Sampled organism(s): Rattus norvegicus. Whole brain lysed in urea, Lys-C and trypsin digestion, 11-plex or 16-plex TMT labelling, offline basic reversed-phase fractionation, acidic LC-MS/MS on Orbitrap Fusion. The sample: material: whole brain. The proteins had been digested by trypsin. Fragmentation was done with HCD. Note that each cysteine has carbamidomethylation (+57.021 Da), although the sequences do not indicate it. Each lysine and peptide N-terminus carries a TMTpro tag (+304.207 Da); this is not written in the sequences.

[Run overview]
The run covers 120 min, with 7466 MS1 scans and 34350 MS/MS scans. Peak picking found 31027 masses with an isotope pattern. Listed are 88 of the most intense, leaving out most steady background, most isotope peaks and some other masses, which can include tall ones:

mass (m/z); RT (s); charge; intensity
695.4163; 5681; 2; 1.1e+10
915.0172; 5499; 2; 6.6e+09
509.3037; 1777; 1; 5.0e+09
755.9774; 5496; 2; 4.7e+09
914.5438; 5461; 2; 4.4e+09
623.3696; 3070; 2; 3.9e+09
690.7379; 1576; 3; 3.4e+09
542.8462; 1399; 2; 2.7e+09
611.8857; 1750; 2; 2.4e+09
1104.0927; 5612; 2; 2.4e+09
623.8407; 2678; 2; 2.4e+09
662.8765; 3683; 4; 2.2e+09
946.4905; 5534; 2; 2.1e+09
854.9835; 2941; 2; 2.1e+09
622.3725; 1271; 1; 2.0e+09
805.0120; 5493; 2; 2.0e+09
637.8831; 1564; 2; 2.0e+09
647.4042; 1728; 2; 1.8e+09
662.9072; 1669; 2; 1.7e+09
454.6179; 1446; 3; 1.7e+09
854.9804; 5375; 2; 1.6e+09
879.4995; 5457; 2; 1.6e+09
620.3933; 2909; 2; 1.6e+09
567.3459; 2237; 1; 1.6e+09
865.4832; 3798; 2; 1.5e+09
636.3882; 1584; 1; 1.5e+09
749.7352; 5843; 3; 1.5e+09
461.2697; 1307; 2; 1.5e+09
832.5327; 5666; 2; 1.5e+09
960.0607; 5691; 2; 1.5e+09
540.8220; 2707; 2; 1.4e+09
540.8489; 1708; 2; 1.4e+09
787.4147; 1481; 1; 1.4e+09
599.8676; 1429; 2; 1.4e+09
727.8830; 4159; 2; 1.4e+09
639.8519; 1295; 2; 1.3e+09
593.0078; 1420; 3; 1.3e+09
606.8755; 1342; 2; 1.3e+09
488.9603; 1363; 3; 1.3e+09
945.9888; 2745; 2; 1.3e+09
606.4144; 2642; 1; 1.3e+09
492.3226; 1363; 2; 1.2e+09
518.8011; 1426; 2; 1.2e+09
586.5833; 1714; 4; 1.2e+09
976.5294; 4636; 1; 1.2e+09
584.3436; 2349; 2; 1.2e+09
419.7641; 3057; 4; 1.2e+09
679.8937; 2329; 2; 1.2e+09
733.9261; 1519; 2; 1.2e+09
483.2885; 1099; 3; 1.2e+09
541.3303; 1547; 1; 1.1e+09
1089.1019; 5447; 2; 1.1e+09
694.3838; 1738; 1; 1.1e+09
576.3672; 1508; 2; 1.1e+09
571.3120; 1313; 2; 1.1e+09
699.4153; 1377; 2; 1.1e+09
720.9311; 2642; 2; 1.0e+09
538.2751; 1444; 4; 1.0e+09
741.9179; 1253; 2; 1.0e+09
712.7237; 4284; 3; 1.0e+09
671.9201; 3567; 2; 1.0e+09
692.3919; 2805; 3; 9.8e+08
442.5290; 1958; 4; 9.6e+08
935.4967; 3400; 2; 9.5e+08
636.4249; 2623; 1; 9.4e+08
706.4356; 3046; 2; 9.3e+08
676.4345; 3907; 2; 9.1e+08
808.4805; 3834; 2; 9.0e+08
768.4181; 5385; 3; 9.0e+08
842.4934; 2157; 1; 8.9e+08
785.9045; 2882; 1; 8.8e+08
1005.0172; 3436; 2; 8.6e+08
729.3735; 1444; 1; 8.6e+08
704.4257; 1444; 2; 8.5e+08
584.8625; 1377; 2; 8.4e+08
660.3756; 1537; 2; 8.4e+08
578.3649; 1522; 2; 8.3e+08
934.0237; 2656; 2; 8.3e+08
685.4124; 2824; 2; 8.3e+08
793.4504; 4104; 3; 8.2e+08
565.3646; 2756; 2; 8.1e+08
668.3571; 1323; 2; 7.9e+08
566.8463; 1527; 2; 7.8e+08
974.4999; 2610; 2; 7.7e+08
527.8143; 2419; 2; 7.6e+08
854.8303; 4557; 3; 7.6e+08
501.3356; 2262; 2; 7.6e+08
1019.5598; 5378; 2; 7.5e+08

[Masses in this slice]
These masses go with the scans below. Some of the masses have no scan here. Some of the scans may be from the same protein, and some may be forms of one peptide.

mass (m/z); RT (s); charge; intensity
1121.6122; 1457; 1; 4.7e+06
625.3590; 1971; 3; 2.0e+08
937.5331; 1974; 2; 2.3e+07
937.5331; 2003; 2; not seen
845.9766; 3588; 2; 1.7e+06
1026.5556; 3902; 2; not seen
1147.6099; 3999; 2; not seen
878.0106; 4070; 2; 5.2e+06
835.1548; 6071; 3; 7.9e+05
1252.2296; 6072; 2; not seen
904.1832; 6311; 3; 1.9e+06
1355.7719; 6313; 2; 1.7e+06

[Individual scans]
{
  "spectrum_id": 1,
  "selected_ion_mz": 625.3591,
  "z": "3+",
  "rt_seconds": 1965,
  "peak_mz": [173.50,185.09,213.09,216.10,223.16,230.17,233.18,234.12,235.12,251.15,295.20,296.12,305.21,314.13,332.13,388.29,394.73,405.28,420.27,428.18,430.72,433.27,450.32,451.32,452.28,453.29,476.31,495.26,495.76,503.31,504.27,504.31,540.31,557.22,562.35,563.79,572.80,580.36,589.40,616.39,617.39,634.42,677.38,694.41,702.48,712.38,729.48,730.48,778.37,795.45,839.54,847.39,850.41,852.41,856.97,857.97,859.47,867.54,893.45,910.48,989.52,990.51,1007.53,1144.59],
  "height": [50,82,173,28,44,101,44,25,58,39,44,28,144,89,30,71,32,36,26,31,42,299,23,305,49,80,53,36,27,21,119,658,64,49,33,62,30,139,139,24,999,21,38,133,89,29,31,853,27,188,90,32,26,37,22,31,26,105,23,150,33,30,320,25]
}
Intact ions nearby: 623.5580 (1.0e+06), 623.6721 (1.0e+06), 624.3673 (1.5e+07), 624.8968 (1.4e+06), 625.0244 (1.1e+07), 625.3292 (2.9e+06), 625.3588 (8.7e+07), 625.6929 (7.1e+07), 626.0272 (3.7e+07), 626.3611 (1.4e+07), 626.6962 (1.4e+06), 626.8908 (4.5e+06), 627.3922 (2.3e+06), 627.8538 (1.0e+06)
Explained peaks: internal PD-CO at 185.09, internal PD at 213.09, internal TN at 216.10, internal LH-CO at 223.16, internal HP at 235.12, internal LH at 251.15, internal PDT-H2O at 296.12, cleaved tag at 305.21, internal PDT at 314.13, a1 at 405.28, internal PDTN at 428.18, b1 at 433.27, y1 at 451.32, a2 at 476.31, y6-H2O^2 at 495.26, y6-NH3^2 at 495.76, y6^2 at 504.27, b2 at 504.31, b7^2 at 540.31, internal PDTNE at 557.22, y2-H2O at 562.35, y7-H2O^2 at 563.79, y7^2 at 572.80, y2 at 580.36, a3 at 589.40, b3 at 617.39, y3-NH3 at 677.38, y3 at 694.41, a4 at 702.48, b10^2 at 712.38, b4 at 730.48, y4 at 795.45, a5 at 839.54, b5 at 867.54, y5-NH3 at 893.45, y5 at 910.48, y6-H2O at 989.52, y6-NH3 at 990.51, y6 at 1007.53, y7 at 1144.59
Proposed sequence: QAILHPDTNEK 99%
From: Sideroflexin-5 (Sfxn5, Q8CFD0)

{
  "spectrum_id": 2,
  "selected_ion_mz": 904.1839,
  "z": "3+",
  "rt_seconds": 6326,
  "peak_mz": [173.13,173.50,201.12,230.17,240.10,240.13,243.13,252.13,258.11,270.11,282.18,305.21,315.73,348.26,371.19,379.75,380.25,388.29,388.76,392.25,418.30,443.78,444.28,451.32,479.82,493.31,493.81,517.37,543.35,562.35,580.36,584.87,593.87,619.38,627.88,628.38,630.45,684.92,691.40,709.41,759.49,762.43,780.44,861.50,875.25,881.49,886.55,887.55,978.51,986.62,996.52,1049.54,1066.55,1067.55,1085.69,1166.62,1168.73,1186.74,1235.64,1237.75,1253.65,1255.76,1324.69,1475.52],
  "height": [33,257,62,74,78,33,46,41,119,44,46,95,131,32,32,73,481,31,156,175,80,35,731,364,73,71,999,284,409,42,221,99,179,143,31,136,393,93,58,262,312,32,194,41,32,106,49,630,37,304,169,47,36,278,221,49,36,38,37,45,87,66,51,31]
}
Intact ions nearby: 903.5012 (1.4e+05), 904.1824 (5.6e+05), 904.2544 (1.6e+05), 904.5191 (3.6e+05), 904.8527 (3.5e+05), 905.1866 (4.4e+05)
Explained peaks: internal VT-CO at 173.13, internal VT at 201.12, internal EQ-H2O at 240.10, internal LE at 243.13, internal EQ at 258.11, cleaved tag at 305.21, internal LEQ at 371.19, b1 at 418.30, y1 at 451.32, b2 at 517.37, y2-H2O at 562.35, y2 at 580.36, b3 at 630.45, y3-H2O at 691.40, y3 at 709.41, b4 at 759.49, y4-H2O at 762.43, y4 at 780.44, y5 at 881.49, b5 at 887.55, y6-H2O at 978.51, b6 at 986.62, y6 at 996.52, y7-H2O at 1049.54, y7 at 1067.55, b7 at 1085.69, y8 at 1166.62, b8-H2O at 1168.73, b8 at 1186.74, y9-H2O at 1235.64, y9 at 1253.65, b9-H2O at 1255.76, y10 at 1324.69
Proposed sequence: LVLEQVVTSIASVADTAEEK 99%
From: Importin 5 (Ipo5, A0ABK0LAL4)

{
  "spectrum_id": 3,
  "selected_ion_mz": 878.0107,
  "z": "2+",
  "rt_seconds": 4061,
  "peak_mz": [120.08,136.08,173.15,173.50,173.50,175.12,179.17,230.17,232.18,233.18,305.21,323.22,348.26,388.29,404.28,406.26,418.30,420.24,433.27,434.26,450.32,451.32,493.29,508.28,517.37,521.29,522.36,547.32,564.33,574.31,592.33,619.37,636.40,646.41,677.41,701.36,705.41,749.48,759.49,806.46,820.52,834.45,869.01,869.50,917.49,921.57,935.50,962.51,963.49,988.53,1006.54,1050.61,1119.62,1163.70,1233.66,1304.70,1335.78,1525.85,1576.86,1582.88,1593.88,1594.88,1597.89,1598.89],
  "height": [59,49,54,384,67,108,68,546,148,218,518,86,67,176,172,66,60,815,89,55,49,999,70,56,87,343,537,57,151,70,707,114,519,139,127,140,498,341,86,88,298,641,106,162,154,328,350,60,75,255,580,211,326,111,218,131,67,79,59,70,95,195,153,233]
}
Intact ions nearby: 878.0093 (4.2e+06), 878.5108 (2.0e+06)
Explained peaks: cleaved tag at 305.21, b1 at 420.24, y1 at 451.32, a2 at 493.29, b2 at 521.29, y2 at 522.36, a3 at 564.33, b3-H2O at 574.31, b3 at 592.33, y3-NH3 at 619.37, y3 at 636.40, a4 at 677.41, b4 at 705.41, y4 at 749.48, a5 at 806.46, y5 at 820.52, b5 at 834.45, precursor-H2O^2 at 869.01, precursor-NH3^2 at 869.50, b6-H2O at 917.49, y6 at 921.57, b6 at 935.50, b7-H2O at 988.53, b7 at 1006.54, y7 at 1050.61, b8 at 1119.62, y8 at 1163.70, b9 at 1233.66, b10 at 1304.70, y10 at 1335.78
Proposed sequence: DTALETALNAK 99%
From: SWI/SNF-related matrix-associated actin-dependent regulator of chromatin subfamily A member 4 (Smarca4, Q8K1P7)

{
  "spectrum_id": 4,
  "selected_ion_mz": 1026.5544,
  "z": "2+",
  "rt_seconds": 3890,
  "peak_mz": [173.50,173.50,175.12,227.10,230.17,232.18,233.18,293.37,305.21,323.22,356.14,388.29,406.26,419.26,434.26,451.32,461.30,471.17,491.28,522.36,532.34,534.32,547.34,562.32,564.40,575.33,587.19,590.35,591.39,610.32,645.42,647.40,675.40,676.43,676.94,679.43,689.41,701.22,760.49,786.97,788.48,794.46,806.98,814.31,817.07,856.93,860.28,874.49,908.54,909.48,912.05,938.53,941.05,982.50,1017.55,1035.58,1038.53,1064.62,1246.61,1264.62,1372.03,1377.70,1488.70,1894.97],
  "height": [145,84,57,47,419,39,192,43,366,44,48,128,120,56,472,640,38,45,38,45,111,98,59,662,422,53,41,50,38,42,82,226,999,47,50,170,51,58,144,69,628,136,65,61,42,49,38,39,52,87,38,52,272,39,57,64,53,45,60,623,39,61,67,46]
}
Explained peaks: internal PE at 227.10, cleaved tag at 305.21, internal PEE at 356.14, a1 at 406.26, b1 at 434.26, y1 at 451.32, internal PEED at 471.17, a2 at 534.32, b2 at 562.32, y2 at 564.40, a3 at 647.40, b3 at 675.40, y3 at 679.43, internal PEEDDD at 701.22, a4 at 760.49, b4 at 788.48, y4 at 794.46, y5 at 909.48, precursor-H2O^2 at 1017.55, y6 at 1038.53, y8-H2O at 1246.61, y8 at 1264.62, y9 at 1377.70, b10 at 1488.70
Proposed sequence: EQLLPEEDDDLK 99%
From: Leucine rich repeats and calponin homology domain containing 2 (Lrch2, A0ABK0LZI9)

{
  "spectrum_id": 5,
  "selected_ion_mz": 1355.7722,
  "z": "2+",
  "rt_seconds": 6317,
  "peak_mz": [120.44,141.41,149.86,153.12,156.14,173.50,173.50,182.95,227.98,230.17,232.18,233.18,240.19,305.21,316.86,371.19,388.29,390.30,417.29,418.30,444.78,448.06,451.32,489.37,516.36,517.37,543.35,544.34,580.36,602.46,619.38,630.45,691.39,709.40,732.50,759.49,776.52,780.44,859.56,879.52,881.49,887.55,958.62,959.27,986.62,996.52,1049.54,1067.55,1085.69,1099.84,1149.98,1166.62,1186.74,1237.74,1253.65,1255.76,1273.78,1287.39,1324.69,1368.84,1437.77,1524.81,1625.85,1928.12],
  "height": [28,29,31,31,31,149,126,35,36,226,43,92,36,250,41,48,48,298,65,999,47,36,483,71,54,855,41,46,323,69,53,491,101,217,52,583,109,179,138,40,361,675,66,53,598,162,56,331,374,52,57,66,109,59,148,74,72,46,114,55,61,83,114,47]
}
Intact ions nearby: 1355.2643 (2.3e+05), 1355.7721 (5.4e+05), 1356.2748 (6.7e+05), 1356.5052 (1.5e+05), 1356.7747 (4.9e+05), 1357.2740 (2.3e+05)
The same neutral mass as scan 2, at another charge and at about the same time. Shared peaks include scan 2's y3, y4, y5, y6, y7, y8, y9 and y10.
Explained peaks: cleaved tag at 305.21, internal LEQ at 371.19, a1 at 390.30, b1 at 418.30, y1 at 451.32, a2 at 489.37, b2 at 517.37, y2 at 580.36, a3 at 602.46, b3 at 630.45, y3-H2O at 691.39, y3 at 709.40, b4 at 759.49, y4 at 780.44, a5 at 859.56, y5 at 881.49, b5 at 887.55, a6 at 958.62, b6 at 986.62, y6 at 996.52, y7-H2O at 1049.54, y7 at 1067.55, b7 at 1085.69, y8 at 1166.62, b8 at 1186.74, y9 at 1253.65, b9-H2O at 1255.76, b9 at 1273.78, y10 at 1324.69, b10-H2O at 1368.84, y11 at 1437.77, y12 at 1524.81, y13 at 1625.85
Proposed sequence: LVLEQVVTSIASVADTAEEK 99%
From: Importin 5 (Ipo5, A0ABK0LAL4)

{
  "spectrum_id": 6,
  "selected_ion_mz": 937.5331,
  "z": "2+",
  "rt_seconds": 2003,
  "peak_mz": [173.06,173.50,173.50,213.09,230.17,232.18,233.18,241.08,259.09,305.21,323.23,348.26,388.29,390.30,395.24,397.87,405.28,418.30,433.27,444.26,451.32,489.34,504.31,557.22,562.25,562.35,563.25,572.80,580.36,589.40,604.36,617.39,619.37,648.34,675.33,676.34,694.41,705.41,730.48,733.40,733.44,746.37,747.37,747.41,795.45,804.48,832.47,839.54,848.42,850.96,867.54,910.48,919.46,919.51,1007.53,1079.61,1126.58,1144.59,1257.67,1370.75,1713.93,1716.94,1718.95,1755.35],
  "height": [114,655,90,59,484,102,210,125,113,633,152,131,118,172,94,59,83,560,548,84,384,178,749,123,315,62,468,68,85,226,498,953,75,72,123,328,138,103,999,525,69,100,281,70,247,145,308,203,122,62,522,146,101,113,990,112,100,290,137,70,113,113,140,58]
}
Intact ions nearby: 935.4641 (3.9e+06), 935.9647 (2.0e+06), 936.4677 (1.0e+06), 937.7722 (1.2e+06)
Same neutral mass as scan 1, at another charge. Recurring here: scan 1's y1, y2, y3, y4, y5, y6, y7 and y7^2.
Explained peaks: internal PD at 213.09, cleaved tag at 305.21, a1 at 405.28, b1 at 433.27, y1 at 451.32, b2 at 504.31, internal PDTNE at 557.22, y2-H2O at 562.35, y7^2 at 572.80, y2 at 580.36, a3 at 589.40, b3 at 617.39, y3 at 694.41, b4 at 730.48, y4 at 795.45, a5 at 839.54, b5 at 867.54, y5 at 910.48, y6 at 1007.53, b7 at 1079.61, y7-H2O at 1126.58, y7 at 1144.59, y8 at 1257.67, y9 at 1370.75
Proposed sequence: QAILHPDTNEK 99%
From: Sideroflexin-5 (Sfxn5, Q8CFD0)

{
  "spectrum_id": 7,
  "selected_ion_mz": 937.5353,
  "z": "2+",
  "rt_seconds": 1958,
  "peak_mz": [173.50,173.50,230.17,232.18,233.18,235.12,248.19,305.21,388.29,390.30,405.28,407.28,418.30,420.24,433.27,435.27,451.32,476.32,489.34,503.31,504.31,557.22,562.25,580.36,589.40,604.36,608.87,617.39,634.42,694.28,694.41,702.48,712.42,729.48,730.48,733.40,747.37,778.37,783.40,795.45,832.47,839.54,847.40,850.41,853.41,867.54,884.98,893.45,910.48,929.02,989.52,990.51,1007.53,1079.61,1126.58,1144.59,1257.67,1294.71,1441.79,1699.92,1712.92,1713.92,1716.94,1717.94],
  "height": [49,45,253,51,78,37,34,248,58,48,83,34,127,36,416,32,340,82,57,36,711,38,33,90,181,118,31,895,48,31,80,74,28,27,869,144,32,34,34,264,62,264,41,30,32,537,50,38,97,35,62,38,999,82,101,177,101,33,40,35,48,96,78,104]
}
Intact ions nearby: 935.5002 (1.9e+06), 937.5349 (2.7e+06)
The same neutral mass as scan 1, at another charge and at about the same time. Shared peaks include scan 1's b5, y1, y2, y3, y4, y5, y6 and y7.
Explained peaks: internal HP at 235.12, cleaved tag at 305.21, a1 at 405.28, b1 at 433.27, internal AILH at 435.27, y1 at 451.32, a2 at 476.32, b2 at 504.31, internal PDTNE at 557.22, y2 at 580.36, a3 at 589.40, b3 at 617.39, y3 at 694.41, a4 at 702.48, b4 at 730.48, y4 at 795.45, a5 at 839.54, b5 at 867.54, y5-NH3 at 893.45, y5 at 910.48, precursor-NH3^2 at 929.02, y6-H2O at 989.52, y6-NH3 at 990.51, y6 at 1007.53, b7 at 1079.61, y7-H2O at 1126.58, y7 at 1144.59, y8 at 1257.67, b9 at 1294.71, y10 at 1441.79
Proposed sequence: QAILHPDTNEK 99%
From: Sideroflexin-5 (Sfxn5, Q8CFD0)

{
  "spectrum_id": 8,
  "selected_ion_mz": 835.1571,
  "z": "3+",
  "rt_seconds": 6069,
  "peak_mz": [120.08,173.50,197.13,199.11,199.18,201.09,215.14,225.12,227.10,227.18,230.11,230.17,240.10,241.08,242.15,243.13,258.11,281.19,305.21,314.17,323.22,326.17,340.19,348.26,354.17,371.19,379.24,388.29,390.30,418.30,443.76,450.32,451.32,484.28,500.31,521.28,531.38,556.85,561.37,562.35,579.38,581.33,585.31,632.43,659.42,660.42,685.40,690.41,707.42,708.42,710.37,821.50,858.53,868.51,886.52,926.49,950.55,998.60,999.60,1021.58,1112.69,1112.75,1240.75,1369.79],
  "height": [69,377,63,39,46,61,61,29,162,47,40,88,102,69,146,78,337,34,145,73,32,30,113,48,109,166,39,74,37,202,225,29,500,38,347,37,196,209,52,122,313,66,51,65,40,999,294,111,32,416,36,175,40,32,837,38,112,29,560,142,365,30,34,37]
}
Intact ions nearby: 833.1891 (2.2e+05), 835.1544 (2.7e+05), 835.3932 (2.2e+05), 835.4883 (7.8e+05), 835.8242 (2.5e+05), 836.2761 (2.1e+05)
Explained peaks: internal EP-CO at 199.11, internal LL-CO at 199.18, internal AE at 201.09, internal LE-CO at 215.14, internal LE-H2O at 225.12, internal EP at 227.10, internal LL at 227.18, internal QE-CO at 230.11, internal QE-H2O at 240.10, internal LQ at 242.15, internal LE at 243.13, internal QE at 258.11, cleaved tag at 305.21, internal EIA at 314.17, internal LEP at 340.19, internal LQE at 371.19, a1 at 390.30, b1 at 418.30, y1 at 451.32, internal ELLQ at 484.28, b2 at 531.38, y2-H2O at 561.37, y2-NH3 at 562.35, y2 at 579.38, internal PELLQ at 581.33, a3 at 632.43, b3 at 660.42, y3-H2O at 690.41, y3 at 708.42, internal PELLQE at 710.37, y4 at 821.50, a5 at 858.53, b5-H2O at 868.51, b5 at 886.52, y5 at 950.55, b6 at 999.60, y6 at 1021.58, b7 at 1112.69, b8 at 1240.75, b9 at 1369.79
Proposed sequence: LLEPELLQEIAEIEQK 99%
From: E3 ubiquitin-protein ligase (Dtx3l, D3Z8X6)

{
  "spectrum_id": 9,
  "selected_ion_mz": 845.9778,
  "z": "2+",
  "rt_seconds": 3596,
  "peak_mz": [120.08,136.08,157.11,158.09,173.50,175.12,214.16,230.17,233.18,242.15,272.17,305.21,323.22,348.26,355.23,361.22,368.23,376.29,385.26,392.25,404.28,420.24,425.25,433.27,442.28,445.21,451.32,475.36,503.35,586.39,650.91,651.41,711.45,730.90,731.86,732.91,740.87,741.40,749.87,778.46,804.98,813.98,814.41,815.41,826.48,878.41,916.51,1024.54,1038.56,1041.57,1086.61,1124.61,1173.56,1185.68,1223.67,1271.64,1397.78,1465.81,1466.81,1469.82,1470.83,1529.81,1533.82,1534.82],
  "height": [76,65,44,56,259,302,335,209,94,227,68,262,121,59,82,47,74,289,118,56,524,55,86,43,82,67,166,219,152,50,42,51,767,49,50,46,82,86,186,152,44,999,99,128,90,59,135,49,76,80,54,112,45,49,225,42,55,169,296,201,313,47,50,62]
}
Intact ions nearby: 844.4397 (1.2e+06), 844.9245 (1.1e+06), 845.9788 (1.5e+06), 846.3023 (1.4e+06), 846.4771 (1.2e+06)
Explained peaks: y1-H2O at 157.11, y1-NH3 at 158.09, y1 at 175.12, cleaved tag at 305.21, y3-NH3 at 368.23, a1 at 376.29, y3 at 385.26, b1 at 404.28, y4-NH3 at 425.25, y4 at 442.28, a2 at 475.36, b2 at 503.35, b3-CH4SO at 586.39, y7 at 711.45, precursor-CH4SO^2 at 813.98, y8 at 826.48, b6-CH4SO at 916.51, y10-NH3 at 1024.54, y10 at 1041.57, b8-CH4SO at 1086.61, y11-CH4SO at 1124.61, b9-CH4SO at 1185.68, y12-CH4SO at 1223.67
Proposed sequence: VVM[+15.9949]NTDLGVGPIR 99%
From: Trafficking protein particle complex subunit 1 (Trappc1, Q2KMM2)

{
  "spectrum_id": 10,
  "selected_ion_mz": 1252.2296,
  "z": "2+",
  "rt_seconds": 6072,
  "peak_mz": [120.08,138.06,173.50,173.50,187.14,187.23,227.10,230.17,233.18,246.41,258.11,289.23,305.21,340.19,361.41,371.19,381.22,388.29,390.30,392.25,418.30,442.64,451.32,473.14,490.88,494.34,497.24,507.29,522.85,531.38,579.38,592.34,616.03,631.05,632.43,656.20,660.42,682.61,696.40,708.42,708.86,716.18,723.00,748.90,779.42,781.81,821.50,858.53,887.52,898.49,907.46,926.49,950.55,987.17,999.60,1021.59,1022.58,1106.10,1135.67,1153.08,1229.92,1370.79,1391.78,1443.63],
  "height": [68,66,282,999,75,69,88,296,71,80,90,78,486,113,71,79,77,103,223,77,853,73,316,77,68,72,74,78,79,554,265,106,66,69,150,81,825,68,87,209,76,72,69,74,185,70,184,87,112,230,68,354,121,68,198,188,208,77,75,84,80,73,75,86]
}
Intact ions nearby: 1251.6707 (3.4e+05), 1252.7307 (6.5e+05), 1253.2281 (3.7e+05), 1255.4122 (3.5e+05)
The same neutral mass as scan 8, in a different charge state and at about the same time. The peaks in common include that scan's b3, b6, y1, y2, y3, y4, y5 and y6.
Explained peaks: internal EP at 227.10, internal QE at 258.11, cleaved tag at 305.21, internal LEP at 340.19, internal LQE at 371.19, a1 at 390.30, b1 at 418.30, y1 at 451.32, b2 at 531.38, y2 at 579.38, a3 at 632.43, b3 at 660.42, y3 at 708.42, y4 at 821.50, y5 at 950.55, b6 at 999.60, y6 at 1021.59, y6 iso1 at 1022.58
Proposed sequence: LLEPELLQEIAEIEQK 99%
From: E3 ubiquitin-protein ligase (Dtx3l, D3Z8X6)

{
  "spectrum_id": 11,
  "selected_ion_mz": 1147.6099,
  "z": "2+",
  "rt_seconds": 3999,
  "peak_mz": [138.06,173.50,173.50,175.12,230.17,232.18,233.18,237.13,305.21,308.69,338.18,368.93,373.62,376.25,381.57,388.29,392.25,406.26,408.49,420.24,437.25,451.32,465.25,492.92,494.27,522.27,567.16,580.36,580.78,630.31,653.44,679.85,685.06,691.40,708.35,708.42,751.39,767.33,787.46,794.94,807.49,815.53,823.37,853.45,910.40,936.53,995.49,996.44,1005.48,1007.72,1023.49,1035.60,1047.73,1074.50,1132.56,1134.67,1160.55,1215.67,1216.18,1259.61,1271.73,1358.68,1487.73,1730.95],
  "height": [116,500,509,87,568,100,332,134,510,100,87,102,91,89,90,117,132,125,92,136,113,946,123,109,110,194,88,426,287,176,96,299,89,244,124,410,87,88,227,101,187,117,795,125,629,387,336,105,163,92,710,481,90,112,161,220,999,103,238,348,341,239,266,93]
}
Explained peaks: internal HV at 237.13, cleaved tag at 305.21, internal SIH at 338.18, internal SIHV at 437.25, y1 at 451.32, internal HVVE at 465.25, a2 at 494.27, b2 at 522.27, y2 at 580.36, b7^2 at 580.78, b8^2 at 630.31, b9^2 at 679.85, y3-NH3 at 691.40, b3 at 708.35, y3 at 708.42, y4 at 807.49, b4 at 823.37, b5 at 910.40, y5 at 936.53, a6 at 995.49, b6-H2O at 1005.48, b6 at 1023.49, y6 at 1035.60, a7 at 1132.56, y7 at 1134.67, b7 at 1160.55, b8 at 1259.61, y8 at 1271.73, b9 at 1358.68, b10 at 1487.73
Proposed sequence: GCWDSIHVVEVQEK 99%
From: F-actin-capping protein subunit beta (Capzb, Q5XI32)

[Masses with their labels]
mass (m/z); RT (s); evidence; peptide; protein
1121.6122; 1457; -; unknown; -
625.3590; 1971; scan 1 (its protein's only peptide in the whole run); QAILHPDTNEK; Sfxn5 (rests on one peptide)
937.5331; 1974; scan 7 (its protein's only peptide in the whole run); QAILHPDTNEK; Sfxn5 (rests on one peptide)
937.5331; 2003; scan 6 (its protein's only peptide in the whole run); QAILHPDTNEK; Sfxn5 (rests on one peptide)
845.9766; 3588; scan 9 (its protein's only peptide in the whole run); VVM[+15.9949]NTDLGVGPIR; Trappc1 (rests on one peptide)
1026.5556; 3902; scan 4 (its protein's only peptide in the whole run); EQLLPEEDDDLK; Lrch2 (rests on one peptide)
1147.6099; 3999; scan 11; GCWDSIHVVEVQEK; Capzb
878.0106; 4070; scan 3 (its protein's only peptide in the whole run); DTALETALNAK; Smarca4 (rests on one peptide)
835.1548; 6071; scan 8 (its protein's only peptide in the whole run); LLEPELLQEIAEIEQK; Dtx3l (rests on one peptide)
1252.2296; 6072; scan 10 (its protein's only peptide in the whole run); LLEPELLQEIAEIEQK; Dtx3l (rests on one peptide)
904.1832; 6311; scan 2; LVLEQVVTSIASVADTAEEK; Ipo5
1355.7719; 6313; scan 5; LVLEQVVTSIASVADTAEEK; Ipo5